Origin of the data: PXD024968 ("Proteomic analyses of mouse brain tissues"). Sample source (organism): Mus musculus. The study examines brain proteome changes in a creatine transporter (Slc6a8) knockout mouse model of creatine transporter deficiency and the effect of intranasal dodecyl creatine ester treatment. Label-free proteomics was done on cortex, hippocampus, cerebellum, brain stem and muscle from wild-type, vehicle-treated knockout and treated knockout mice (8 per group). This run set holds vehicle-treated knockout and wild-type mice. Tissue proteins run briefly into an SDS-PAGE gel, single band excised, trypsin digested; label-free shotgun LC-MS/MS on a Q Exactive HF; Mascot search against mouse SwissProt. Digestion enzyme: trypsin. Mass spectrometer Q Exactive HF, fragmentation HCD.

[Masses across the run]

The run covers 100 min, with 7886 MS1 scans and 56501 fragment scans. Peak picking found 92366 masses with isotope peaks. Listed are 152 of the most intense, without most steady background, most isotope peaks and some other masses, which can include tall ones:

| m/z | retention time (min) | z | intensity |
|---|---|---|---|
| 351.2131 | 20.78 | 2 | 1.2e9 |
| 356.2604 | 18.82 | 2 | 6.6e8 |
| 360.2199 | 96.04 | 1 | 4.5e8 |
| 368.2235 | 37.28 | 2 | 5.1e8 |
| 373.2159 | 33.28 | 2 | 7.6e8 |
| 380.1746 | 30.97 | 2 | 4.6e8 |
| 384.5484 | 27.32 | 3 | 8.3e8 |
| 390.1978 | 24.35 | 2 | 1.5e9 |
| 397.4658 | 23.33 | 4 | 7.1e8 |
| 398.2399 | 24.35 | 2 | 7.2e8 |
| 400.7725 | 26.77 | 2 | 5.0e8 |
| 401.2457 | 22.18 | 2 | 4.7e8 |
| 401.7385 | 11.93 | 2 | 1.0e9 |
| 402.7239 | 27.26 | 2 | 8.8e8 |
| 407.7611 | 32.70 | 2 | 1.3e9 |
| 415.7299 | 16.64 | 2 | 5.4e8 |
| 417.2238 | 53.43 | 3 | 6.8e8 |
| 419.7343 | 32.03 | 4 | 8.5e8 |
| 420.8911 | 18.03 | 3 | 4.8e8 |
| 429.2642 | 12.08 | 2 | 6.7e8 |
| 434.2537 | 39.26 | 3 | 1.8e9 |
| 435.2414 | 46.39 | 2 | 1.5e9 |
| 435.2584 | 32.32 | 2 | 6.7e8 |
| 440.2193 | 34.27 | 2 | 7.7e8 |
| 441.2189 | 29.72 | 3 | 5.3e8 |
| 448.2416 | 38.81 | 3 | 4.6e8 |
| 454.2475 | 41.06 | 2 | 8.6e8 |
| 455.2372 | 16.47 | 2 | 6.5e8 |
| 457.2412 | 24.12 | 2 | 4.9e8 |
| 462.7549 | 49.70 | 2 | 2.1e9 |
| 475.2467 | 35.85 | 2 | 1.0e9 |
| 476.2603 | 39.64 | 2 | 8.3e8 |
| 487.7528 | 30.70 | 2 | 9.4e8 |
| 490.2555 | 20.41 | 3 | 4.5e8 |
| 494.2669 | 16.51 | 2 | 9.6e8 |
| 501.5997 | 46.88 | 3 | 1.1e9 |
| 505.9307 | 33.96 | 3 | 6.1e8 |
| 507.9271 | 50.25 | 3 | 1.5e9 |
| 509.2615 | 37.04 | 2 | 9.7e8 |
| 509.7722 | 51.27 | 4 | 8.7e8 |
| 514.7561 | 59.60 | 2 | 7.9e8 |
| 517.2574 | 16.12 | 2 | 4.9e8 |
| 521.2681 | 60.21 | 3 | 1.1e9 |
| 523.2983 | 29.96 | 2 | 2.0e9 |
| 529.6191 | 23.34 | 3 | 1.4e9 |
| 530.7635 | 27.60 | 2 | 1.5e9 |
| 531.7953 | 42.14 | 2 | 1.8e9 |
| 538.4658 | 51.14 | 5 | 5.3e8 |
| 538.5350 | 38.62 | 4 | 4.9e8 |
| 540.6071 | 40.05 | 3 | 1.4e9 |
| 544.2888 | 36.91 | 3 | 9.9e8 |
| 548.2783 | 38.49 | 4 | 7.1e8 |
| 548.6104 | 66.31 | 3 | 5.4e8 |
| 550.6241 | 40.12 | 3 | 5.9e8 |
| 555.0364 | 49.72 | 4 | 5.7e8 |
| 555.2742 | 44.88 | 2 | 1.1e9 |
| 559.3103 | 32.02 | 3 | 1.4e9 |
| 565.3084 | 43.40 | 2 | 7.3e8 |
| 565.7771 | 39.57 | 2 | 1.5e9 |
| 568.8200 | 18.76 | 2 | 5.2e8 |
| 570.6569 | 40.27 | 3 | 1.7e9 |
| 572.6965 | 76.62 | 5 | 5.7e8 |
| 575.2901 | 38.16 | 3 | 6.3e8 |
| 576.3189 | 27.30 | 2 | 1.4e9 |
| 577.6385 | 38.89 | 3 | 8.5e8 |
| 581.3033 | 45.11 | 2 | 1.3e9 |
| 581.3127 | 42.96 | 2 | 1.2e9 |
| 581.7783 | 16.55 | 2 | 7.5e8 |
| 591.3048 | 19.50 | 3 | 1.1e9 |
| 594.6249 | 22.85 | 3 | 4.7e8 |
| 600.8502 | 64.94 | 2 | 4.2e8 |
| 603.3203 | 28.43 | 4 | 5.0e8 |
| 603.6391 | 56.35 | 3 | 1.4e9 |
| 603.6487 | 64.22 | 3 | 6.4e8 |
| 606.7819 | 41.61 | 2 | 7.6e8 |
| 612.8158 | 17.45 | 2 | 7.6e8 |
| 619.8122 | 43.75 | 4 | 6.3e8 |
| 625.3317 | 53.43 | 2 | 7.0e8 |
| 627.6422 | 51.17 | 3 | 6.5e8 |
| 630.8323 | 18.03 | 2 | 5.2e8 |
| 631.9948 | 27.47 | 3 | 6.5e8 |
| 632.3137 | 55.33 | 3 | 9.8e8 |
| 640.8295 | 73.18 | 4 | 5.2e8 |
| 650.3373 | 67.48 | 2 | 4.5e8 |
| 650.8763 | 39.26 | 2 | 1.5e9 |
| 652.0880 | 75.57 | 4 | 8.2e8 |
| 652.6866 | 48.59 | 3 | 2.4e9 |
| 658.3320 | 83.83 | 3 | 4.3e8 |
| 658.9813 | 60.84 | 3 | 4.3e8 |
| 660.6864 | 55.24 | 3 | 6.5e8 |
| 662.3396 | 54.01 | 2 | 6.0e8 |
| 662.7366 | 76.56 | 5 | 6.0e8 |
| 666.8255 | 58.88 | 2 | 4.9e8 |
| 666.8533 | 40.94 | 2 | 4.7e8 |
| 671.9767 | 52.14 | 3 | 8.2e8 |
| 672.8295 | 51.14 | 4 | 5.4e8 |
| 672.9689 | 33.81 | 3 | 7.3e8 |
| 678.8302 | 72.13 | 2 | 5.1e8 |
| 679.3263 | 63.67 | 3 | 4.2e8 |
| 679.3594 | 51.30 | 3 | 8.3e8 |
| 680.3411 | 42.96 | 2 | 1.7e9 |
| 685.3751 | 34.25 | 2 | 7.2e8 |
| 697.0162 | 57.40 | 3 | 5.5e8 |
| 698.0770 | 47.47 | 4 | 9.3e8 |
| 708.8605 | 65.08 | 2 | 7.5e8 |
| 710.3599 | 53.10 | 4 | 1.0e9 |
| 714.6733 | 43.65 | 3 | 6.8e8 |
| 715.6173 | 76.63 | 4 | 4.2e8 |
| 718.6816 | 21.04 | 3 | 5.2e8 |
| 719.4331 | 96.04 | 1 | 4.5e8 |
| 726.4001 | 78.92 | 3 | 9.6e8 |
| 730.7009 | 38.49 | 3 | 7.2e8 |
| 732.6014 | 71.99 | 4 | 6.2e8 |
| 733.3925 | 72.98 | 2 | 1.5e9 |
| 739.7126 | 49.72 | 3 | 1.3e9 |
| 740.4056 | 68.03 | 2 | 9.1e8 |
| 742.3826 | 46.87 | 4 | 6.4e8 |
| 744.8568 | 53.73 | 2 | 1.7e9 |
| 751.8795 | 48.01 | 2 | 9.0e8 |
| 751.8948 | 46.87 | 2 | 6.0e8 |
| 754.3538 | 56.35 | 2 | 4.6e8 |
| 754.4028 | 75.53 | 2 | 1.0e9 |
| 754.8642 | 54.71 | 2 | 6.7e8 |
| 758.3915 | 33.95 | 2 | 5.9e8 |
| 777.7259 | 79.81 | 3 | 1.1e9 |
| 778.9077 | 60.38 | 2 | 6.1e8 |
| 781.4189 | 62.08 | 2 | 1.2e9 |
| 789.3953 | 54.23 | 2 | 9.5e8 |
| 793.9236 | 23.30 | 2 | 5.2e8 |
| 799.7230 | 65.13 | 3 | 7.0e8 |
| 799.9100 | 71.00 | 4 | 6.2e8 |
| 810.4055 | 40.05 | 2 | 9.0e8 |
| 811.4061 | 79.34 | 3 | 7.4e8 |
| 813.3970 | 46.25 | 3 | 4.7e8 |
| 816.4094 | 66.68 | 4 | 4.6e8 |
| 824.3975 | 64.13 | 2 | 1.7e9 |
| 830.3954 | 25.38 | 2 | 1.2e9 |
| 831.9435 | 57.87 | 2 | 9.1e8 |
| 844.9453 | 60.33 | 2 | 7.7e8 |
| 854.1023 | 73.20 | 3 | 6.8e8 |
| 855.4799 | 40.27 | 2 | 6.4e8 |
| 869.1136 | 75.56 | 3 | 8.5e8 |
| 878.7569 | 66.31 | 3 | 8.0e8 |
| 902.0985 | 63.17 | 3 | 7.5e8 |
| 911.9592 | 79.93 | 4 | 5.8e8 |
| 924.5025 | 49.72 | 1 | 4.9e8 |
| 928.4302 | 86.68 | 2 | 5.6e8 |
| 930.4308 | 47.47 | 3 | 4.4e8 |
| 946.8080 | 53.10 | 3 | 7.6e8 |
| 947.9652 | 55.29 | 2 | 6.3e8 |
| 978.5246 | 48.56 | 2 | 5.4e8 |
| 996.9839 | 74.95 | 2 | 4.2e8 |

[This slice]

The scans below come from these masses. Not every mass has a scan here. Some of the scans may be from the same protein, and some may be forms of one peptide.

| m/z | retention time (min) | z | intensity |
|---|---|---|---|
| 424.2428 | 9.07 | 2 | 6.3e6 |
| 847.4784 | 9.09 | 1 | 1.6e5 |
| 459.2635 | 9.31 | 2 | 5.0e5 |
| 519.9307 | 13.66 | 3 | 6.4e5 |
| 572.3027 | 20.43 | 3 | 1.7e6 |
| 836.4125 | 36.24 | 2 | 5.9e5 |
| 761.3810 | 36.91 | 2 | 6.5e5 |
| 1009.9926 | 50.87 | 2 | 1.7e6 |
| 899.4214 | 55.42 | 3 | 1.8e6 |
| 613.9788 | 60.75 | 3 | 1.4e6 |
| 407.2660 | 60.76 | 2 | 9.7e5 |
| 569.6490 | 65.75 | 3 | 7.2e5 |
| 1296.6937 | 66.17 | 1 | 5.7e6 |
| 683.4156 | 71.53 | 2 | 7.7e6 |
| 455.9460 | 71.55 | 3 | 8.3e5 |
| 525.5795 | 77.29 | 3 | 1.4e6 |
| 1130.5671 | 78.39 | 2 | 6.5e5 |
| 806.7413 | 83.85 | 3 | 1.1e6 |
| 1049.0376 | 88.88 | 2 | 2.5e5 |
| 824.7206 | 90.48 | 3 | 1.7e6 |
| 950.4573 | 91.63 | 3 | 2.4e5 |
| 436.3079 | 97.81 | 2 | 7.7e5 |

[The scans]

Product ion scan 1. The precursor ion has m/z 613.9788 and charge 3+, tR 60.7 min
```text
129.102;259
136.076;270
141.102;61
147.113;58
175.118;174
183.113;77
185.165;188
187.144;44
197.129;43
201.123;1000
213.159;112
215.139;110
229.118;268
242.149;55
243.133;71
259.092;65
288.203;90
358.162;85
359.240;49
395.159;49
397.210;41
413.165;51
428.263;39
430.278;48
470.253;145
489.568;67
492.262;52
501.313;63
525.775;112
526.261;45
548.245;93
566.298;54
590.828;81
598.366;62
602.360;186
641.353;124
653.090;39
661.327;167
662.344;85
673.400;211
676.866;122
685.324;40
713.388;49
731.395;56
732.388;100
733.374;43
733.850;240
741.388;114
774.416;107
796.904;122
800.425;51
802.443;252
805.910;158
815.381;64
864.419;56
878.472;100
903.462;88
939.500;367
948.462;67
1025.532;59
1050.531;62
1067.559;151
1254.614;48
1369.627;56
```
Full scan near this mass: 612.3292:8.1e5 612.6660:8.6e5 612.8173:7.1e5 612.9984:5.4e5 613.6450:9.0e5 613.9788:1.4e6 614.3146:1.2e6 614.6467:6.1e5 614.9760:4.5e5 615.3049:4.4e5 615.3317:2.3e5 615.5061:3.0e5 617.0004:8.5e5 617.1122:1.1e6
Possible sequences: none found
A peptide near this m/z would explain some peaks: RFDEILEASDGIM[Oxidation]VAR (3+, m/z 613.31): y1 = 175.118 | y4 = 492.262 | b4 = 548.245 | b5 = 661.327 | b6 = 774.416 | y8 = 864.419 | b7 = 903.462

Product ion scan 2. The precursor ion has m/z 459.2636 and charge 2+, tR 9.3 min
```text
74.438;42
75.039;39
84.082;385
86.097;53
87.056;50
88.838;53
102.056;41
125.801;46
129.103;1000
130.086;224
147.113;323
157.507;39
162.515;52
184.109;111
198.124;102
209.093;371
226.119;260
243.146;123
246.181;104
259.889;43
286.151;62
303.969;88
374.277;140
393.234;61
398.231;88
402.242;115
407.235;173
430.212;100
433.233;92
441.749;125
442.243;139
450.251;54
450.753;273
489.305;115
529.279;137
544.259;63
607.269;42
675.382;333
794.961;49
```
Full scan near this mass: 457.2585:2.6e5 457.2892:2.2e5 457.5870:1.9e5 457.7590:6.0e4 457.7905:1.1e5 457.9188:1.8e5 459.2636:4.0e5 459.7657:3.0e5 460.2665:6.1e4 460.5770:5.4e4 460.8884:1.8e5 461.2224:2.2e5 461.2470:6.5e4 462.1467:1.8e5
Possible sequences:
#1 NKWDKVK (0.99)
What each peak is:
```text
74.438;42 unassigned
75.039;39 unassigned
84.082;385 K-NH3 immonium
86.097;53 unassigned
87.056;50 a1
88.838;53 unassigned
102.056;41 unassigned
125.801;46 unassigned
129.103;1000 y1-H2O
130.086;224 y1-NH3
147.113;323 y1
157.507;39 unassigned
162.515;52 unassigned
184.109;111 unassigned
198.124;102 unassigned
209.093;371 unassigned
226.119;260 b2-NH3
243.146;123 b2
246.181;104 y2
259.889;43 unassigned
286.151;62 unassigned
303.969;88 unassigned
374.277;140 y3
393.234;61 y6-H2O++
398.231;88 unassigned
402.242;115 y6++
407.235;173 unassigned
430.212;100 internal KWD
433.233;92 unassigned
441.749;125 unassigned
442.243;139 unassigned
450.251;54 unassigned
450.753;273 parent-NH3++
489.305;115 y4
529.279;137 internal WDKV
544.259;63 b4
607.269;42 unassigned
675.382;333 y5
794.961;49 unassigned
```

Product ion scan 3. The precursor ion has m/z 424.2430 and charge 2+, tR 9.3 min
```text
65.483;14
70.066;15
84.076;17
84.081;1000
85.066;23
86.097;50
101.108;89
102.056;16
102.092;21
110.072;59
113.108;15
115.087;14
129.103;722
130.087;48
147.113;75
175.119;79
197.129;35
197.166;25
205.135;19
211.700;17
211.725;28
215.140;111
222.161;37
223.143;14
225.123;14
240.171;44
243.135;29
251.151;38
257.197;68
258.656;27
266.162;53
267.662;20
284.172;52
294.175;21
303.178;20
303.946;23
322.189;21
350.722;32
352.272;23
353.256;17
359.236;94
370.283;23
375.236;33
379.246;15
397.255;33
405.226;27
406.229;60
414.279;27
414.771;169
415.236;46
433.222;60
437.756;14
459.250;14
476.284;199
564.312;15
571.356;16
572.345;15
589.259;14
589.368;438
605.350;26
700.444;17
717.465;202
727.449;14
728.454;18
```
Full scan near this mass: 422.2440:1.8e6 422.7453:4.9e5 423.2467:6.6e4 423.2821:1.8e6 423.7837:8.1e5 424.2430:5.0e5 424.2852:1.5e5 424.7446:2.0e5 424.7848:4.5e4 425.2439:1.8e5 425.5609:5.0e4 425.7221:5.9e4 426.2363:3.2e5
Possible sequences:
#1 ELAHIHK (0.90)
What each peak is:
```text
65.483;14 unassigned
70.066;15 unassigned
84.076;17 unassigned
84.081;1000 K-NH3 immonium
85.066;23 unassigned
86.097;50 L/I immonium
101.108;89 K immonium
102.056;16 a1
102.092;21 unassigned
110.072;59 H immonium
113.108;15 unassigned
115.087;14 unassigned
129.103;722 y1-H2O
130.087;48 y1-NH3
147.113;75 y1
175.119;79 unassigned
197.129;35 unassigned
197.166;25 unassigned
205.135;19 unassigned
211.700;17 unassigned
211.725;28 unassigned
215.140;111 a2
222.161;37 unassigned
223.143;14 unassigned
225.123;14 b2-H2O
240.171;44 unassigned
243.135;29 b2
251.151;38 unassigned
257.197;68 unassigned
258.656;27 unassigned
266.162;53 y2-H2O
267.662;20 y4++
284.172;52 y2
294.175;21 unassigned
303.178;20 y5++
303.946;23 unassigned
322.189;21 unassigned
350.722;32 unassigned
352.272;23 unassigned
353.256;17 unassigned
359.236;94 unassigned
370.283;23 unassigned
375.236;33 unassigned
379.246;15 y3-H2O
397.255;33 y3
405.226;27 unassigned
406.229;60 unassigned
414.279;27 unassigned
414.771;169 unassigned
415.236;46 parent-H2O++
433.222;60 b4-H2O
437.756;14 unassigned
459.250;14 unassigned
476.284;199 unassigned
564.312;15 b5
571.356;16 unassigned
572.345;15 unassigned
589.259;14 unassigned
589.368;438 unassigned
605.350;26 y5
700.444;17 unassigned
717.465;202 unassigned
727.449;14 unassigned
728.454;18 unassigned
```
Further peaks fit a co-eluting peptide: KKLTSLR (2+, m/z 423.28): y1 = 175.119 | b2 = 257.197 | b3 = 370.283 | y3 = 375.236 | y4 = 476.284 | y5 = 589.368 | y6 = 717.465

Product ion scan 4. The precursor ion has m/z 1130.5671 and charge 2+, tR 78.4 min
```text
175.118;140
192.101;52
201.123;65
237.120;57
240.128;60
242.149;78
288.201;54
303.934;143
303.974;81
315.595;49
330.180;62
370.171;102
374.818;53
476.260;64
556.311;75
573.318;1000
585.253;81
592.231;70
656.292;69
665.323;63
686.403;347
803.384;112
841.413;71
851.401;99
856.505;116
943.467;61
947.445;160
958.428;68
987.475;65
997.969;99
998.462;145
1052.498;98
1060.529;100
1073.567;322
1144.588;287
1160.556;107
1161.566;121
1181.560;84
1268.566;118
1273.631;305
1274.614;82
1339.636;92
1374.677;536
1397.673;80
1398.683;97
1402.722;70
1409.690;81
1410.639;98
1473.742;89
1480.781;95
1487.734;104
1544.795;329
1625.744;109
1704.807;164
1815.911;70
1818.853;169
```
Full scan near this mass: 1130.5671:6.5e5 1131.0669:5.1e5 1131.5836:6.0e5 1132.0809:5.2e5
Possible sequences:
#1 LSLQNC[Carbamidomethyl]GLTEAGC[Carbamidomethyl]GILPGMLR (0.99)
What each peak is:
```text
175.118;140 y1
192.101;52 unassigned
201.123;65 b2
237.120;57 unassigned
240.128;60 unassigned
242.149;78 internal LQ
288.201;54 y2
303.934;143 unassigned
303.974;81 unassigned
315.595;49 unassigned
330.180;62 unassigned
370.171;102 unassigned
374.818;53 unassigned
476.260;64 y4
556.311;75 b5
573.318;1000 y5
585.253;81 unassigned
592.231;70 unassigned
656.292;69 unassigned
665.323;63 unassigned
686.403;347 y6
803.384;112 unassigned
841.413;71 unassigned
851.401;99 unassigned
856.505;116 y8
943.467;61 unassigned
947.445;160 unassigned
958.428;68 unassigned
987.475;65 b9
997.969;99 unassigned
998.462;145 unassigned
1052.498;98 unassigned
1060.529;100 unassigned
1073.567;322 y10
1144.588;287 y11
1160.556;107 unassigned
1161.566;121 unassigned
1181.560;84 unassigned
1268.566;118 unassigned
1273.631;305 y12
1274.614;82 unassigned
1339.636;92 unassigned
1374.677;536 y13
1397.673;80 unassigned
1398.683;97 unassigned
1402.722;70 unassigned
1409.690;81 unassigned
1410.639;98 unassigned
1473.742;89 unassigned
1480.781;95 unassigned
1487.734;104 y14
1544.795;329 y15
1625.744;109 unassigned
1704.807;164 y16
1815.911;70 unassigned
1818.853;169 y17
```

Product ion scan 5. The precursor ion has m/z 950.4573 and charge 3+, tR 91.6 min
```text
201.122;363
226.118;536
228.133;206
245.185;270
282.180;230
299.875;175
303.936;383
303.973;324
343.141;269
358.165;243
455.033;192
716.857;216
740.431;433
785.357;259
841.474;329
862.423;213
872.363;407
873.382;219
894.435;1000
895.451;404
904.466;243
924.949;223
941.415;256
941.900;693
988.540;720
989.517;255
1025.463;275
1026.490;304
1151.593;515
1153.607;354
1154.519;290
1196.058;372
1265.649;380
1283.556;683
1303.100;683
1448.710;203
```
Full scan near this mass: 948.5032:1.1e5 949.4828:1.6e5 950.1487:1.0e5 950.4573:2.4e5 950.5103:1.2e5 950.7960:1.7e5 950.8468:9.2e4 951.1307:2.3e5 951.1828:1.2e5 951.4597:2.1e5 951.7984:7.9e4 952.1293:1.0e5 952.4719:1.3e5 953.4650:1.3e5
Possible sequences:
#1 ILRDIETFYNTTVEEMPMNVADLI plus a sodium ion in place of a proton (+21.982 Da), site not determined (0.40)
#2 anything else (0.60)
What each peak is:
```text
201.122;363 internal TV
226.118;536 unassigned
228.133;206 unassigned
245.185;270 y2
282.180;230 unassigned
299.875;175 unassigned
303.936;383 unassigned
303.973;324 unassigned
343.141;269 internal PMN
358.165;243 unassigned
455.033;192 unassigned
716.857;216 unassigned
740.431;433 b6
785.357;259 unassigned
841.474;329 b7
862.423;213 unassigned
872.363;407 unassigned
873.382;219 unassigned
894.435;1000 y8
895.451;404 unassigned
904.466;243 unassigned
924.949;223 unassigned
941.415;256 unassigned
941.900;693 unassigned
988.540;720 b8
989.517;255 unassigned
1025.463;275 y9
1026.490;304 unassigned
1151.593;515 b9
1153.607;354 unassigned
1154.519;290 y10
1196.058;372 unassigned
1265.649;380 b10
1283.556;683 y11
1303.100;683 b22++
1448.710;203 unassigned
```

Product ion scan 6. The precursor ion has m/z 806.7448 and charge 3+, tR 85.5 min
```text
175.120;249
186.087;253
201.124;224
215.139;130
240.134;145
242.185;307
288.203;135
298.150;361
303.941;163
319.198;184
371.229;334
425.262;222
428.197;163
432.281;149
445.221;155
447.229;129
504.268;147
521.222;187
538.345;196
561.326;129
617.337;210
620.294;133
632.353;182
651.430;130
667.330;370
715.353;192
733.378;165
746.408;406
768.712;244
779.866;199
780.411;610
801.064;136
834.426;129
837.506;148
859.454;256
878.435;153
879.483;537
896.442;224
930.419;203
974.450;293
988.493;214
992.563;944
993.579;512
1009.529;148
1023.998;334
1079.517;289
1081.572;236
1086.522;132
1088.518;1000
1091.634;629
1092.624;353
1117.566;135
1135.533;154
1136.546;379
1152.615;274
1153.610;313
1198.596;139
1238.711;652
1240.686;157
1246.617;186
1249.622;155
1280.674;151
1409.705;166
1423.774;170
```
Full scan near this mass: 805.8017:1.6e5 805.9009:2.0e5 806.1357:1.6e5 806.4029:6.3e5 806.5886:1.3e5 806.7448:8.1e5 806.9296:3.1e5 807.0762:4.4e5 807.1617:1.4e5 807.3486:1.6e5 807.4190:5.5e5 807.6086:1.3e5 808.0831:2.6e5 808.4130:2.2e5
Possible sequences:
#1 LGHSELSTALEQAEDWLLHLR (0.90)
What each peak is:
```text
175.120;249 y1
186.087;253 unassigned
201.124;224 unassigned
215.139;130 unassigned
240.134;145 unassigned
242.185;307 unassigned
288.203;135 y2
298.150;361 unassigned
303.941;163 unassigned
319.198;184 unassigned
371.229;334 unassigned
425.262;222 y3
428.197;163 unassigned
432.281;149 unassigned
445.221;155 unassigned
447.229;129 unassigned
504.268;147 unassigned
521.222;187 unassigned
538.345;196 y4
561.326;129 unassigned
617.337;210 unassigned
620.294;133 unassigned
632.353;182 unassigned
651.430;130 y5
667.330;370 unassigned
715.353;192 unassigned
733.378;165 unassigned
746.408;406 unassigned
768.712;244 unassigned
779.866;199 unassigned
780.411;610 unassigned
801.064;136 unassigned
834.426;129 unassigned
837.506;148 y6
859.454;256 unassigned
878.435;153 b9-H2O
879.483;537 unassigned
896.442;224 b9
930.419;203 unassigned
974.450;293 unassigned
988.493;214 b18-H2O++
992.563;944 unassigned
993.579;512 unassigned
1009.529;148 b10
1023.998;334 unassigned
1079.517;289 unassigned
1081.572;236 y8
1086.522;132 unassigned
1088.518;1000 unassigned
1091.634;629 unassigned
1092.624;353 unassigned
1117.566;135 unassigned
1135.533;154 unassigned
1136.546;379 unassigned
1152.615;274 y9
1153.610;313 y9 M+1
1198.596;139 unassigned
1238.711;652 unassigned
1240.686;157 unassigned
1246.617;186 unassigned
1249.622;155 unassigned
1280.674;151 y10
1409.705;166 y11
1423.774;170 unassigned
```
Further peaks fit a co-eluting peptide: GMGGAFVLVLYDEIK (2+, m/z 806.43): y4 = 504.268 | y5 = 667.330 | y6 = 780.411 | y7 = 879.483 | y8 = 992.563 | y9 = 1091.634 | y13 = 1423.774

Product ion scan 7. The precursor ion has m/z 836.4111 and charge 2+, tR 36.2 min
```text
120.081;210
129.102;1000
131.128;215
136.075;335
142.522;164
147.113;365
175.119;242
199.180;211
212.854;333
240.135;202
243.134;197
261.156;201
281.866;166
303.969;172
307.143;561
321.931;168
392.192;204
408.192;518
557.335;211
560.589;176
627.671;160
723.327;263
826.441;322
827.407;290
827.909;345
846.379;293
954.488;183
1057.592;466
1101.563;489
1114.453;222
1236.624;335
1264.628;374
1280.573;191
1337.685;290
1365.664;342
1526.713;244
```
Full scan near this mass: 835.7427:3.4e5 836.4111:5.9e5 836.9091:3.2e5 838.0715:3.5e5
Possible sequences:
#1 ILAAERGDAGFYTC[Carbamidomethyl]K (0.99)
What each peak is:
```text
120.081;210 F immonium
129.102;1000 y1-H2O
131.128;215 unassigned
136.075;335 Y immonium
142.522;164 unassigned
147.113;365 y1
175.119;242 unassigned
199.180;211 a2
212.854;333 unassigned
240.135;202 unassigned
243.134;197 unassigned
261.156;201 unassigned
281.866;166 unassigned
303.969;172 unassigned
307.143;561 y2
321.931;168 unassigned
392.192;204 unassigned
408.192;518 y3
557.335;211 unassigned
560.589;176 unassigned
627.671;160 unassigned
723.327;263 y13++
826.441;322 b8
827.407;290 parent-H2O++
827.909;345 parent-H2O++ M+1
846.379;293 y7
954.488;183 b10
1057.592;466 unassigned
1101.563;489 b11
1114.453;222 unassigned
1236.624;335 unassigned
1264.628;374 b12
1280.573;191 unassigned
1337.685;290 a13
1365.664;342 b13
1526.713;244 unassigned
```

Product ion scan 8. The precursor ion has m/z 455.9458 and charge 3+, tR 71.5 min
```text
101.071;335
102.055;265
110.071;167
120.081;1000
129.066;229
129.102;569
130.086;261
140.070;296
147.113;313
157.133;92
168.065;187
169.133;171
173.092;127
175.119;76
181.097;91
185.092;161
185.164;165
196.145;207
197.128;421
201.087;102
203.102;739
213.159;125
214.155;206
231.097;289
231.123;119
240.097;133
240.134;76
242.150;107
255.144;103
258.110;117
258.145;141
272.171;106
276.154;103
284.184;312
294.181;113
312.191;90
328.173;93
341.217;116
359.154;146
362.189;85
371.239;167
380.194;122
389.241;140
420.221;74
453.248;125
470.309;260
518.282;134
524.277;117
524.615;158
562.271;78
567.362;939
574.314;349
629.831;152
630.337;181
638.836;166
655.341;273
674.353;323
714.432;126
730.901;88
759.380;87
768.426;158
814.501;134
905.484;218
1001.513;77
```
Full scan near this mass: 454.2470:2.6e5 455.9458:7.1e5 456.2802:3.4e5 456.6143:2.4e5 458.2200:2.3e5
Possible sequences:
#1 VLQPTIFPVVPR (0.99)
What each peak is:
```text
101.071;335 Q immonium
102.055;265 unassigned
110.071;167 unassigned
120.081;1000 F immonium
129.066;229 unassigned
129.102;569 unassigned
130.086;261 unassigned
140.070;296 unassigned
147.113;313 unassigned
157.133;92 unassigned
168.065;187 unassigned
169.133;171 unassigned
173.092;127 unassigned
175.119;76 y1
181.097;91 unassigned
185.092;161 unassigned
185.164;165 a2
196.145;207 unassigned
197.128;421 unassigned
201.087;102 unassigned
203.102;739 unassigned
213.159;125 b2
214.155;206 unassigned
231.097;289 unassigned
231.123;119 unassigned
240.097;133 unassigned
240.134;76 unassigned
242.150;107 unassigned
255.144;103 y2-NH3
258.110;117 unassigned
258.145;141 unassigned
272.171;106 y2
276.154;103 unassigned
284.184;312 y5++
294.181;113 internal PTI-H2O
312.191;90 internal PTI
328.173;93 unassigned
341.217;116 b3
359.154;146 unassigned
362.189;85 unassigned
371.239;167 y3
380.194;122 unassigned
389.241;140 unassigned
420.221;74 unassigned
453.248;125 unassigned
470.309;260 y4
518.282;134 unassigned
524.277;117 unassigned
524.615;158 unassigned
562.271;78 unassigned
567.362;939 y5
574.314;349 unassigned
629.831;152 unassigned
630.337;181 unassigned
638.836;166 unassigned
655.341;273 unassigned
674.353;323 unassigned
714.432;126 y6
730.901;88 unassigned
759.380;87 unassigned
768.426;158 unassigned
814.501;134 unassigned
905.484;218 unassigned
1001.513;77 unassigned
```

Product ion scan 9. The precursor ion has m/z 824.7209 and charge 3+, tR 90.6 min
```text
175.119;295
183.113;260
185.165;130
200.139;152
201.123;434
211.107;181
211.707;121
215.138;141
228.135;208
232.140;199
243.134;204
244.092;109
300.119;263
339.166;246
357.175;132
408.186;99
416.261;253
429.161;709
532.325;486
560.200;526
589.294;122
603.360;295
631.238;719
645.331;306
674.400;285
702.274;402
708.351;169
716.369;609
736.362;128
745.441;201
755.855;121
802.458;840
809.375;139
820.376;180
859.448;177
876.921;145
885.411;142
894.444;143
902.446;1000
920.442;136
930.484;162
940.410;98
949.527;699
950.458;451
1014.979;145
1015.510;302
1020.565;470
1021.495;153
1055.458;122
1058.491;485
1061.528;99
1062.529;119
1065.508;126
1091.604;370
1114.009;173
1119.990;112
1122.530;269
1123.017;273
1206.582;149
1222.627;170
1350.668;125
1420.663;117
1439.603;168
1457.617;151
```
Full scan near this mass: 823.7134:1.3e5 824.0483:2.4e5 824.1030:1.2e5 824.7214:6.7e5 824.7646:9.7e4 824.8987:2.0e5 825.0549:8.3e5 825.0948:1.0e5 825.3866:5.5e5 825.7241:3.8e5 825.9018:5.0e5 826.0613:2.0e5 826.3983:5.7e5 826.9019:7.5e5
Possible sequences:
#1 EVQSEFIEVMNEIWANDQIR + a sodium ion in place of a proton (+21.982 Da) (site open) (0.90)
What each peak is:
```text
175.119;295 y1
183.113;260 unassigned
185.165;130 unassigned
200.139;152 unassigned
201.123;434 a2
211.107;181 b2-H2O
211.707;121 unassigned
215.138;141 unassigned
228.135;208 unassigned
232.140;199 unassigned
243.134;204 unassigned
244.092;109 unassigned
300.119;263 unassigned
339.166;246 b3-H2O
357.175;132 b3
408.186;99 unassigned
416.261;253 y3
429.161;709 unassigned
532.325;486 unassigned
560.200;526 unassigned
589.294;122 unassigned
603.360;295 unassigned
631.238;719 unassigned
645.331;306 y5
674.400;285 unassigned
702.274;402 unassigned
708.351;169 unassigned
716.369;609 y6
736.362;128 unassigned
745.441;201 unassigned
755.855;121 y12++
802.458;840 unassigned
809.375;139 unassigned
820.376;180 y13++
859.448;177 unassigned
876.921;145 y14++
885.411;142 y7-NH3
894.444;143 unassigned
902.446;1000 y7
920.442;136 unassigned
930.484;162 unassigned
940.410;98 unassigned
949.527;699 unassigned
950.458;451 y15++
1014.979;145 y16++
1015.510;302 unassigned
1020.565;470 unassigned
1021.495;153 unassigned
1055.458;122 unassigned
1058.491;485 y17++
1061.528;99 b9
1062.529;119 b9 M+1
1065.508;126 unassigned
1091.604;370 unassigned
1114.009;173 y18-NH3++
1119.990;112 unassigned
1122.530;269 y18++
1123.017;273 unassigned
1206.582;149 unassigned
1222.627;170 unassigned
1350.668;125 unassigned
1420.663;117 unassigned
1439.603;168 b12-H2O
1457.617;151 b12
```

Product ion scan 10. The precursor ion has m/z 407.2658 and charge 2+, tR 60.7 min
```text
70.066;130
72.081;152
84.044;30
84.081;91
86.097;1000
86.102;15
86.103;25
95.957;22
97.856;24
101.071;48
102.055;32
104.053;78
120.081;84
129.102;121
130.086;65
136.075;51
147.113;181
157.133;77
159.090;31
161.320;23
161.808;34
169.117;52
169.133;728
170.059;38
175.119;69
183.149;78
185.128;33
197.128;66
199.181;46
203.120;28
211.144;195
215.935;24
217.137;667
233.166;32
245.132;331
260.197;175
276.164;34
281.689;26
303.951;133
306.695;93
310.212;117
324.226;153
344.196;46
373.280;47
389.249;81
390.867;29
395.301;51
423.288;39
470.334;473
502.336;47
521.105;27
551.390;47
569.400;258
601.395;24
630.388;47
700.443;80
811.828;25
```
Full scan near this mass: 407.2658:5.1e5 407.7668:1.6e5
Possible sequences:
#1 LMVPLLK (0.99)
What each peak is:
```text
70.066;130 P immonium
72.081;152 V immonium
84.044;30 unassigned
84.081;91 K-NH3 immonium
86.097;1000 L/I immonium
86.102;15 unassigned
86.103;25 unassigned
95.957;22 unassigned
97.856;24 unassigned
101.071;48 unassigned
102.055;32 unassigned
104.053;78 M immonium
120.081;84 unassigned
129.102;121 y1-H2O
130.086;65 y1-NH3
136.075;51 unassigned
147.113;181 y1
157.133;77 unassigned
159.090;31 unassigned
161.320;23 unassigned
161.808;34 unassigned
169.117;52 unassigned
169.133;728 internal VP-CO
170.059;38 unassigned
175.119;69 unassigned
183.149;78 internal PL-CO
185.128;33 unassigned
197.128;66 internal VP
199.181;46 unassigned
203.120;28 unassigned
211.144;195 internal PL
215.935;24 unassigned
217.137;667 a2
233.166;32 unassigned
245.132;331 b2
260.197;175 y2
276.164;34 unassigned
281.689;26 unassigned
303.951;133 unassigned
306.695;93 unassigned
310.212;117 internal VPL
324.226;153 internal PLL
344.196;46 b3
373.280;47 y3
389.249;81 unassigned
390.867;29 unassigned
395.301;51 unassigned
423.288;39 unassigned
470.334;473 y4
502.336;47 unassigned
521.105;27 unassigned
551.390;47 unassigned
569.400;258 y5
601.395;24 unassigned
630.388;47 unassigned
700.443;80 y6
811.828;25 unassigned
```

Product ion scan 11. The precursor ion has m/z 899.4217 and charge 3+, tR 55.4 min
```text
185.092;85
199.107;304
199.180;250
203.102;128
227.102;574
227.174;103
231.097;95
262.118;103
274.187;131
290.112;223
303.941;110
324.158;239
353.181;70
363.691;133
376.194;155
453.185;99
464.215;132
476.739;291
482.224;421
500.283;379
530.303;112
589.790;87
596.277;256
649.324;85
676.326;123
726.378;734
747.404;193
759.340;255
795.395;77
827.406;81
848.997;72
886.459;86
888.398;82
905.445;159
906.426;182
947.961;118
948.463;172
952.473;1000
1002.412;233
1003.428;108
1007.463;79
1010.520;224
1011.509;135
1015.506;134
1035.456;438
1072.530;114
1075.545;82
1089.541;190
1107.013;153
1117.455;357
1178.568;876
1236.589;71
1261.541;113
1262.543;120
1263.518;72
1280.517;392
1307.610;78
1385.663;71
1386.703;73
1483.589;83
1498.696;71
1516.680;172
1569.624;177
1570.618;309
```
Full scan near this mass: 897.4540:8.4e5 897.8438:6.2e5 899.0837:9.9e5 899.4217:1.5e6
Possible sequences: unidentified

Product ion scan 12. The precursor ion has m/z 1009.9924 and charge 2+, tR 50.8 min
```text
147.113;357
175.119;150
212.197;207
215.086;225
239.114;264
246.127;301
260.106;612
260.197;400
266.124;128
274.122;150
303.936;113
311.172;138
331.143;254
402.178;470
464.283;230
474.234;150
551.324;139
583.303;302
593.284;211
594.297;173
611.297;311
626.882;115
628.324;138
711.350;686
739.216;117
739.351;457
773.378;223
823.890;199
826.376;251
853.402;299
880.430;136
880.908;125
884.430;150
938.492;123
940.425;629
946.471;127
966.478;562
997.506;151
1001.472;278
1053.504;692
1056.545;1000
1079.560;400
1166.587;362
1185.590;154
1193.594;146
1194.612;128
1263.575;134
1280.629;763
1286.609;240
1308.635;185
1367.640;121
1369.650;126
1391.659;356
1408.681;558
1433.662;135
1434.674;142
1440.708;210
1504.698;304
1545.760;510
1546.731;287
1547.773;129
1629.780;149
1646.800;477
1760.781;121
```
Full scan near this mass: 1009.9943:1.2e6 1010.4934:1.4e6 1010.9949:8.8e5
Possible sequences:
#1 GAMITHQNIINDC[Carbamidomethyl]SGFIK (0.99)
What each peak is:
```text
147.113;357 y1
175.119;150 unassigned
212.197;207 unassigned
215.086;225 unassigned
239.114;264 internal TH
246.127;301 unassigned
260.106;612 b3
260.197;400 y2
266.124;128 internal HQ
274.122;150 unassigned
303.936;113 unassigned
311.172;138 unassigned
331.143;254 unassigned
402.178;470 unassigned
464.283;230 y4
474.234;150 b5
551.324;139 y5
583.303;302 a6
593.284;211 b6-H2O
594.297;173 unassigned
611.297;311 b6
626.882;115 unassigned
628.324;138 unassigned
711.350;686 y6
739.216;117 unassigned
739.351;457 b7
773.378;223 y13++
823.890;199 y14++
826.376;251 y7
853.402;299 b8
880.430;136 y15++
880.908;125 unassigned
884.430;150 unassigned
938.492;123 a9
940.425;629 y8
946.471;127 unassigned
966.478;562 b9
997.506;151 unassigned
1001.472;278 parent-NH3++
1053.504;692 y9
1056.545;1000 unassigned
1079.560;400 b10
1166.587;362 y10
1185.590;154 unassigned
1193.594;146 b11
1194.612;128 unassigned
1263.575;134 unassigned
1280.629;763 y11
1286.609;240 unassigned
1308.635;185 b12
1367.640;121 unassigned
1369.650;126 unassigned
1391.659;356 y12-NH3
1408.681;558 y12
1433.662;135 unassigned
1434.674;142 unassigned
1440.708;210 unassigned
1504.698;304 unassigned
1545.760;510 y13
1546.731;287 unassigned
1547.773;129 unassigned
1629.780;149 y14-NH3
1646.800;477 y14
1760.781;121 unassigned
```

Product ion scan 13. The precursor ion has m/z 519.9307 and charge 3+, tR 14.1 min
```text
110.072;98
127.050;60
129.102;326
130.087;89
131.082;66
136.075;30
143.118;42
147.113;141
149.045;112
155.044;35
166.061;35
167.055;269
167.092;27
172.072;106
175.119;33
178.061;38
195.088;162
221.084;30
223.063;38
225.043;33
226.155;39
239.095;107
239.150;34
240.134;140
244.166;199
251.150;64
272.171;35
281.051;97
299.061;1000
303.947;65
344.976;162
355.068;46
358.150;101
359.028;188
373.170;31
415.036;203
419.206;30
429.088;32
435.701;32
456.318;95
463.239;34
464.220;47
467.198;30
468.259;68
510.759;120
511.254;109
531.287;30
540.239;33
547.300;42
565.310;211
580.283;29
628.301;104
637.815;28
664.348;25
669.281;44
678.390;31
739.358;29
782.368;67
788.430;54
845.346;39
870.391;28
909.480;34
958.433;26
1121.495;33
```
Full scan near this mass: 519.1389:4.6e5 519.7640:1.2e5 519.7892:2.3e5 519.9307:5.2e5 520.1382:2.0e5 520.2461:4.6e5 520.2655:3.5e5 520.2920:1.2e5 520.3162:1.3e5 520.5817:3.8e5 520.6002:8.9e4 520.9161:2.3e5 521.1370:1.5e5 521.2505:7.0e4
Possible sequences:
#1 GNIETNHNLPPSHK (0.90)
What each peak is:
```text
110.072;98 H immonium
127.050;60 unassigned
129.102;326 y1-H2O
130.087;89 y1-NH3
131.082;66 unassigned
136.075;30 unassigned
143.118;42 unassigned
147.113;141 y1
149.045;112 unassigned
155.044;35 b2-NH3
166.061;35 unassigned
167.055;269 unassigned
167.092;27 unassigned
172.072;106 b2
175.119;33 unassigned
178.061;38 unassigned
195.088;162 unassigned
221.084;30 unassigned
223.063;38 unassigned
225.043;33 unassigned
226.155;39 unassigned
239.095;107 unassigned
239.150;34 unassigned
240.134;140 unassigned
244.166;199 unassigned
251.150;64 unassigned
272.171;35 unassigned
281.051;97 unassigned
299.061;1000 unassigned
303.947;65 unassigned
344.976;162 unassigned
355.068;46 unassigned
358.150;101 unassigned
359.028;188 unassigned
373.170;31 unassigned
415.036;203 unassigned
419.206;30 unassigned
429.088;32 unassigned
435.701;32 unassigned
456.318;95 unassigned
463.239;34 unassigned
464.220;47 unassigned
467.198;30 unassigned
468.259;68 y4
510.759;120 unassigned
511.254;109 unassigned
531.287;30 unassigned
540.239;33 unassigned
547.300;42 y5-H2O
565.310;211 y5
580.283;29 unassigned
628.301;104 unassigned
637.815;28 b12++
664.348;25 unassigned
669.281;44 unassigned
678.390;31 y6
739.358;29 unassigned
782.368;67 unassigned
788.430;54 unassigned
845.346;39 unassigned
870.391;28 unassigned
909.480;34 unassigned
958.433;26 unassigned
1121.495;33 unassigned
```

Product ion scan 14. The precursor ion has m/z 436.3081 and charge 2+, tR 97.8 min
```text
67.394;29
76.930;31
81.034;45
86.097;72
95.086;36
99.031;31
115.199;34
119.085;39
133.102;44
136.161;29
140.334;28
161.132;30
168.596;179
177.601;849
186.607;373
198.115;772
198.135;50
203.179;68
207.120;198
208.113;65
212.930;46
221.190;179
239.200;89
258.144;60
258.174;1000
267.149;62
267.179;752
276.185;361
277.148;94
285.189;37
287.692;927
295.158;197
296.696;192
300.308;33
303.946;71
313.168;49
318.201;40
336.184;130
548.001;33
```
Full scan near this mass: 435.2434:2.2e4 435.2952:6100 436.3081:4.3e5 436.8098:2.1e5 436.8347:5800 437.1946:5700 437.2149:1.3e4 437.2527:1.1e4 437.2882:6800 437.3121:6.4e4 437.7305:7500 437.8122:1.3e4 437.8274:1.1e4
Possible sequences: unassigned

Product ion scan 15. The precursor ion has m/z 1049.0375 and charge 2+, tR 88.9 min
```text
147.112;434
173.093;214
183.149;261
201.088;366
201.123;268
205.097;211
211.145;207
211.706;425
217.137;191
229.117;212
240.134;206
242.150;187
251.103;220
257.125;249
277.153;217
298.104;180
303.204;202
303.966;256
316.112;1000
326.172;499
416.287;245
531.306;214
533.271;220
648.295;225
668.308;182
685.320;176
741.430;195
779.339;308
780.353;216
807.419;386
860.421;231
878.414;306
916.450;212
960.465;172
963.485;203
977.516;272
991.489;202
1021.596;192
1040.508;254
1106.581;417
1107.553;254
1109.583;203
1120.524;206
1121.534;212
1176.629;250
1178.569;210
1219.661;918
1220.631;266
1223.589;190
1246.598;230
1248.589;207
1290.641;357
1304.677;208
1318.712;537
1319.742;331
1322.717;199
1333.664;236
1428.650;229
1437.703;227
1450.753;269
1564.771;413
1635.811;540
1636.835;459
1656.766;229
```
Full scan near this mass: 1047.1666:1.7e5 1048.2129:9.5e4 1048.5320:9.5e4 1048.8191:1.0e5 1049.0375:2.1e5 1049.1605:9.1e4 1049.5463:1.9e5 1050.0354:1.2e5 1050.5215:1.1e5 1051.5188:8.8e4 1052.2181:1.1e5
Possible sequences:
#1 GFEKADMVIEAVFEDLGVK (0.90)
What each peak is:
```text
147.112;434 y1
173.093;214 unassigned
183.149;261 unassigned
201.088;366 unassigned
201.123;268 unassigned
205.097;211 b2
211.145;207 unassigned
211.706;425 unassigned
217.137;191 unassigned
229.117;212 unassigned
240.134;206 unassigned
242.150;187 unassigned
251.103;220 unassigned
257.125;249 unassigned
277.153;217 unassigned
298.104;180 unassigned
303.204;202 y3
303.966;256 unassigned
316.112;1000 unassigned
326.172;499 unassigned
416.287;245 y4
531.306;214 y5
533.271;220 b5
648.295;225 b6
668.308;182 unassigned
685.320;176 unassigned
741.430;195 unassigned
779.339;308 b7
780.353;216 unassigned
807.419;386 y7
860.421;231 unassigned
878.414;306 b8
916.450;212 unassigned
960.465;172 unassigned
963.485;203 unassigned
977.516;272 y9
991.489;202 b9
1021.596;192 unassigned
1040.508;254 parent-NH3++
1106.581;417 y10
1107.553;254 unassigned
1109.583;203 unassigned
1120.524;206 b10
1121.534;212 b10 M+1
1176.629;250 unassigned
1178.569;210 unassigned
1219.661;918 y11
1220.631;266 unassigned
1223.589;190 unassigned
1246.598;230 unassigned
1248.589;207 unassigned
1290.641;357 b12
1304.677;208 unassigned
1318.712;537 y12
1319.742;331 unassigned
1322.717;199 unassigned
1333.664;236 unassigned
1428.650;229 unassigned
1437.703;227 b13
1450.753;269 unassigned
1564.771;413 y14
1635.811;540 y15
1636.835;459 unassigned
1656.766;229 unassigned
```

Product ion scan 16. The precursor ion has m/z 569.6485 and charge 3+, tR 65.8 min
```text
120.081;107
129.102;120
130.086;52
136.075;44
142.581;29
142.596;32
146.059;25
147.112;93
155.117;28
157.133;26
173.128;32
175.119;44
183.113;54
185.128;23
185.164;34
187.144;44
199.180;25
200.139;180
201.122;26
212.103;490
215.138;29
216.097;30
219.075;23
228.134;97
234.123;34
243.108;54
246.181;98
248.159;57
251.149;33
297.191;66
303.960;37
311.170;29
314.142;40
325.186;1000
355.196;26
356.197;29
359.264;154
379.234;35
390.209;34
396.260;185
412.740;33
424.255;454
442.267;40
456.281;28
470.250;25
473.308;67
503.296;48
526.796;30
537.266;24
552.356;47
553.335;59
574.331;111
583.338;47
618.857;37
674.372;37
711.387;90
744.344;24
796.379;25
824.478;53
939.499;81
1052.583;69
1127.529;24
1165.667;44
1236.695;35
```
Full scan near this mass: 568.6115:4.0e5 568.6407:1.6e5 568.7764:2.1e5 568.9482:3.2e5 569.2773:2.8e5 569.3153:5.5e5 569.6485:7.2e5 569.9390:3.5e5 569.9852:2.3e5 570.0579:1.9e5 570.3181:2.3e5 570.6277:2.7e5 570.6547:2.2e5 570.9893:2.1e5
Possible sequences:
#1 DINKAILDDLLKLGK and a calcium ion in place of two protons (+37.947 Da), position not fixed by the fragments (0.40)
#2 anything else (0.60)
What each peak is:
```text
120.081;107 unassigned
129.102;120 unassigned
130.086;52 y1-NH3
136.075;44 unassigned
142.581;29 unassigned
142.596;32 unassigned
146.059;25 unassigned
147.112;93 y1
155.117;28 unassigned
157.133;26 unassigned
173.128;32 unassigned
175.119;44 unassigned
183.113;54 unassigned
185.128;23 unassigned
185.164;34 unassigned
187.144;44 unassigned
199.180;25 unassigned
200.139;180 unassigned
201.122;26 unassigned
212.103;490 unassigned
215.138;29 unassigned
216.097;30 unassigned
219.075;23 unassigned
228.134;97 unassigned
234.123;34 unassigned
243.108;54 unassigned
246.181;98 unassigned
248.159;57 unassigned
251.149;33 unassigned
297.191;66 unassigned
303.960;37 unassigned
311.170;29 unassigned
314.142;40 unassigned
325.186;1000 unassigned
355.196;26 unassigned
356.197;29 unassigned
359.264;154 unassigned
379.234;35 unassigned
390.209;34 unassigned
396.260;185 unassigned
412.740;33 unassigned
424.255;454 unassigned
442.267;40 unassigned
456.281;28 unassigned
470.250;25 y8++
473.308;67 unassigned
503.296;48 unassigned
526.796;30 y9++
537.266;24 unassigned
552.356;47 unassigned
553.335;59 unassigned
574.331;111 y10-H2O++
583.338;47 y10++
618.857;37 y11++
674.372;37 unassigned
711.387;90 unassigned
744.344;24 unassigned
796.379;25 unassigned
824.478;53 unassigned
939.499;81 y8
1052.583;69 y9
1127.529;24 unassigned
1165.667;44 y10
1236.695;35 y11
```

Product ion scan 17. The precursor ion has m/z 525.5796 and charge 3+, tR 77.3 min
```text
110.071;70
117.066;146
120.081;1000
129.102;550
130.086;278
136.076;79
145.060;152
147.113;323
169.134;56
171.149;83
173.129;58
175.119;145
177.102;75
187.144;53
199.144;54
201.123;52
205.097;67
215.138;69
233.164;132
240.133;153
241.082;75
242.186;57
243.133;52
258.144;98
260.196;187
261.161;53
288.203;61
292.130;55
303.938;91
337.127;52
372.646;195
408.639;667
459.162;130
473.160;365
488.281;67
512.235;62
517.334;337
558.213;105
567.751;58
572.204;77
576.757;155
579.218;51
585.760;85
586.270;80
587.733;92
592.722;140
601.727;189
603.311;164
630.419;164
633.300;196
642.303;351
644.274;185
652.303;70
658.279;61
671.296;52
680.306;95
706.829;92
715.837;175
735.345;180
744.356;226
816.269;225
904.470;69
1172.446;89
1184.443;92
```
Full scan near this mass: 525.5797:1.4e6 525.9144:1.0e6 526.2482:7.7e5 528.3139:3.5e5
Possible sequences:
#1 SGFIEEDELGSILK and a calcium ion in place of two protons (+37.947 Da), position not fixed by the fragments (0.90)
What each peak is:
```text
110.071;70 unassigned
117.066;146 a2
120.081;1000 F immonium
129.102;550 y1-H2O
130.086;278 y1-NH3
136.076;79 unassigned
145.060;152 b2
147.113;323 y1
169.134;56 unassigned
171.149;83 unassigned
173.129;58 internal SI-CO
175.119;145 unassigned
177.102;75 internal GF-CO
187.144;53 y3++
199.144;54 unassigned
201.123;52 internal SI
205.097;67 internal GF
215.138;69 internal IE-CO
233.164;132 internal FI-CO
240.133;153 internal LGS-H2O
241.082;75 unassigned
242.186;57 y2-H2O
243.133;52 internal IE
258.144;98 internal LGS
260.196;187 y2
261.161;53 internal FI
288.203;61 unassigned
292.130;55 b3
303.938;91 unassigned
337.127;52 unassigned
372.646;195 unassigned
408.639;667 unassigned
459.162;130 unassigned
473.160;365 unassigned
488.281;67 unassigned
512.235;62 y9-H2O++
517.334;337 y5
558.213;105 unassigned
567.751;58 unassigned
572.204;77 unassigned
576.757;155 y10-H2O++
579.218;51 unassigned
585.760;85 y10++
586.270;80 unassigned
587.733;92 unassigned
592.722;140 unassigned
601.727;189 unassigned
603.311;164 unassigned
630.419;164 y6
633.300;196 y11-H2O++
642.303;351 y11++
644.274;185 unassigned
652.303;70 unassigned
658.279;61 unassigned
671.296;52 unassigned
680.306;95 unassigned
706.829;92 y12-H2O++
715.837;175 y12++
735.345;180 y13-H2O++
744.356;226 y13++
816.269;225 b7
904.470;69 unassigned
1172.446;89 unassigned
1184.443;92 b11-H2O
```

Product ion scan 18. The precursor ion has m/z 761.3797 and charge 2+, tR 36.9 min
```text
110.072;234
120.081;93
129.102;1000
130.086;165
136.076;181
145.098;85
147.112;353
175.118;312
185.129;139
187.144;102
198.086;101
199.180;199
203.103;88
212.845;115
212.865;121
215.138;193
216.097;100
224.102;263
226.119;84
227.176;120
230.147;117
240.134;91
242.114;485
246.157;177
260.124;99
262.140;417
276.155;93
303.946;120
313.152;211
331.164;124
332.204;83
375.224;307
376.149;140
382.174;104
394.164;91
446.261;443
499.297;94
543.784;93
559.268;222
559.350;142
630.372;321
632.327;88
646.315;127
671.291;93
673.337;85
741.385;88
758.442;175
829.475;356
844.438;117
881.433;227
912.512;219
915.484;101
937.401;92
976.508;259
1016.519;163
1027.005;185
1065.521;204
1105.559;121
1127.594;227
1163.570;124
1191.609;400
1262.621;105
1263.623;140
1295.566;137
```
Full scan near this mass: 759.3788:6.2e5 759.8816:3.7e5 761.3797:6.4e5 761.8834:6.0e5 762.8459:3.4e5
Possible sequences:
#1 GTTASQM[Oxidation]AQALALDK (0.99)
What each peak is:
```text
110.072;234 unassigned
120.081;93 unassigned
129.102;1000 y1-H2O
130.086;165 y1-NH3
136.076;181 unassigned
145.098;85 unassigned
147.112;353 y1
175.118;312 unassigned
185.129;139 unassigned
187.144;102 unassigned
198.086;101 unassigned
199.180;199 unassigned
203.103;88 unassigned
212.845;115 unassigned
212.865;121 unassigned
215.138;193 unassigned
216.097;100 unassigned
224.102;263 unassigned
226.119;84 unassigned
227.176;120 unassigned
230.147;117 unassigned
240.134;91 unassigned
242.114;485 b3-H2O
246.157;177 unassigned
260.124;99 b3
262.140;417 y2
276.155;93 unassigned
303.946;120 unassigned
313.152;211 b4-H2O
331.164;124 b4
332.204;83 unassigned
375.224;307 y3
376.149;140 unassigned
382.174;104 unassigned
394.164;91 unassigned
446.261;443 y4
499.297;94 unassigned
543.784;93 y10-H2O++
559.268;222 unassigned
559.350;142 y5
630.372;321 y6
632.327;88 unassigned
646.315;127 unassigned
671.291;93 unassigned
673.337;85 y13-H2O++
741.385;88 unassigned
758.442;175 y7
829.475;356 y8
844.438;117 unassigned
881.433;227 unassigned
912.512;219 y9-CH4SO
915.484;101 unassigned
937.401;92 unassigned
976.508;259 y9
1016.519;163 unassigned
1027.005;185 unassigned
1065.521;204 unassigned
1105.559;121 unassigned
1127.594;227 unassigned
1163.570;124 unassigned
1191.609;400 y11
1262.621;105 y12
1263.623;140 y12 M+1
1295.566;137 unassigned
```
Further peaks fit a co-eluting peptide: ILDDPSPPQPGEEK (2+, m/z 761.38): b2 = 227.176 | y2 = 276.155 | y5 = 559.268 | y8 = 881.433 | y10 = 1065.521 | y12 = 1295.566

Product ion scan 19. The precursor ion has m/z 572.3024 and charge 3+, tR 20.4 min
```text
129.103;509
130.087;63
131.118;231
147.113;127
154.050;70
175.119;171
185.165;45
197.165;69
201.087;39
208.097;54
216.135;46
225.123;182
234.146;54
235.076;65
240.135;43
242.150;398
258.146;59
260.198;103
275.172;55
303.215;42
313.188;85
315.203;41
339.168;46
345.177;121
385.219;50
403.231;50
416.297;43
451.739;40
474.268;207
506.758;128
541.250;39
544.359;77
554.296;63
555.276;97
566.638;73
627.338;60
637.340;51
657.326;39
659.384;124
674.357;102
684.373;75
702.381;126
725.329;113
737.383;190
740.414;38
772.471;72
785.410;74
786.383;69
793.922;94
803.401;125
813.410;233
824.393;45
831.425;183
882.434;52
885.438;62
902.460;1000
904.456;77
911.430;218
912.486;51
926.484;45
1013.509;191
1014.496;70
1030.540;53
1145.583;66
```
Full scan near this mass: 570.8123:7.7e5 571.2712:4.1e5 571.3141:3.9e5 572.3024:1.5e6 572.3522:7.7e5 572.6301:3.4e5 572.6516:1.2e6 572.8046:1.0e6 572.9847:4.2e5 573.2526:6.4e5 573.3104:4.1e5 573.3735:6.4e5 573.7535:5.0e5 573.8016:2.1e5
Possible sequences:
#1 IMVSRSEVDM[Oxidation]LKIR with a sodium ion in place of a proton (+21.982 Da) (unlocalised) (0.35)
#2 anything else (0.65)
What each peak is:
```text
129.103;509 unassigned
130.087;63 unassigned
131.118;231 unassigned
147.113;127 unassigned
154.050;70 unassigned
175.119;171 y1
185.165;45 unassigned
197.165;69 unassigned
201.087;39 unassigned
208.097;54 unassigned
216.135;46 unassigned
225.123;182 unassigned
234.146;54 unassigned
235.076;65 unassigned
240.135;43 unassigned
242.150;398 unassigned
258.146;59 unassigned
260.198;103 unassigned
275.172;55 unassigned
303.215;42 unassigned
313.188;85 unassigned
315.203;41 unassigned
339.168;46 unassigned
345.177;121 unassigned
385.219;50 unassigned
403.231;50 unassigned
416.297;43 y3
451.739;40 b8++
474.268;207 unassigned
506.758;128 unassigned
541.250;39 unassigned
544.359;77 unassigned
554.296;63 unassigned
555.276;97 unassigned
566.638;73 parent-NH3+++
627.338;60 unassigned
637.340;51 unassigned
657.326;39 b6-NH3
659.384;124 y5-NH3
674.357;102 b6
684.373;75 unassigned
702.381;126 unassigned
725.329;113 unassigned
737.383;190 unassigned
740.414;38 unassigned
772.471;72 unassigned
785.410;74 b7-H2O
786.383;69 b7-NH3
793.922;94 unassigned
803.401;125 b7
813.410;233 y6
824.393;45 unassigned
831.425;183 unassigned
882.434;52 unassigned
885.438;62 b8-NH3
902.460;1000 b8
904.456;77 unassigned
911.430;218 unassigned
912.486;51 y7
926.484;45 unassigned
1013.509;191 unassigned
1014.496;70 unassigned
1030.540;53 unassigned
1145.583;66 unassigned
```

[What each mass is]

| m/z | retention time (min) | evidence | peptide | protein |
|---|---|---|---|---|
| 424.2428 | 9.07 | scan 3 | ELAHIHK | Mybph |
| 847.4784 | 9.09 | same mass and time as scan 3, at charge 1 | ELAHIHK | Mybph |
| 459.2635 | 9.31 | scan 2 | NKWDKVK | Actn2 |
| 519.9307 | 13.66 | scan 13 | GNIETNHNLPPSHK | Idh3g |
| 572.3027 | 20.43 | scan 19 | IMVSRSEVDM[Oxidation]LKIR with a sodium ion in place of a proton (+21.982 Da) (unlocalised) (only a guess) | Anxa2, if the peptide is right |
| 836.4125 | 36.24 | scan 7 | ILAAERGDAGFYTC[Carbamidomethyl]K | Speg |
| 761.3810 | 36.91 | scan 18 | GTTASQM[Oxidation]AQALALDK | Serpinb6 |
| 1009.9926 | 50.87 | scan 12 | GAMITHQNIINDC[Carbamidomethyl]SGFIK | Acsl1 |
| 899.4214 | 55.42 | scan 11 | unknown | - |
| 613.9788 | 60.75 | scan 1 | unknown | - |
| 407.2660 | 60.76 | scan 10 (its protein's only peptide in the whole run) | LMVPLLK | Ipo5 (rests on one peptide) |
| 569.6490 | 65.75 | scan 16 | DINKAILDDLLKLGK plus a calcium ion in place of two protons (+37.947 Da), site not determined (only a guess) | Acsl1, if the peptide is right |
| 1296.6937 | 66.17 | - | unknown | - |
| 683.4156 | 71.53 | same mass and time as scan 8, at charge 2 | VLQPTIFPVVPR | Acsl1 |
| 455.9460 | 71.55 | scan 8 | VLQPTIFPVVPR | Acsl1 |
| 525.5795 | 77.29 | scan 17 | SGFIEEDELGSILK, carrying a calcium ion in place of two protons (+37.947 Da) at an undetermined site | Pvalb |
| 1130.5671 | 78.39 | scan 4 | LSLQNC[Carbamidomethyl]GLTEAGC[Carbamidomethyl]GILPGMLR | Rnh1 |
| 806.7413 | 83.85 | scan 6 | LGHSELSTALEQAEDWLLHLR | Dysf |
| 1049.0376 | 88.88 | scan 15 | GFEKADMVIEAVFEDLGVK | Hadha |
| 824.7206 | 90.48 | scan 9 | EVQSEFIEVMNEIWANDQIR with a sodium ion in place of a proton (+21.982 Da) (unlocalised) | Hadha |
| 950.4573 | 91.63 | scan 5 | ILRDIETFYNTTVEEMPMNVADLI, carrying a sodium ion in place of a proton (+21.982 Da) at an undetermined site (only a guess) | Eif4a2, if the peptide is right |
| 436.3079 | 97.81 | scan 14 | unknown | - |

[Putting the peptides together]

- Scans 8 and 12: 2 peptides of Long-chain-fatty-acid--CoA ligase 1 (Acsl1, P41216). These scans cover residues 286-303 and 358-369 of its 699 residues. Scan 16 may belong here too.
- Scans 9 and 15: 2 peptides of Trifunctional enzyme subunit alpha, mitochondrial (Hadha, Q8BMS1). These scans cover residues 67-86 and 437-455 of its 763 residues.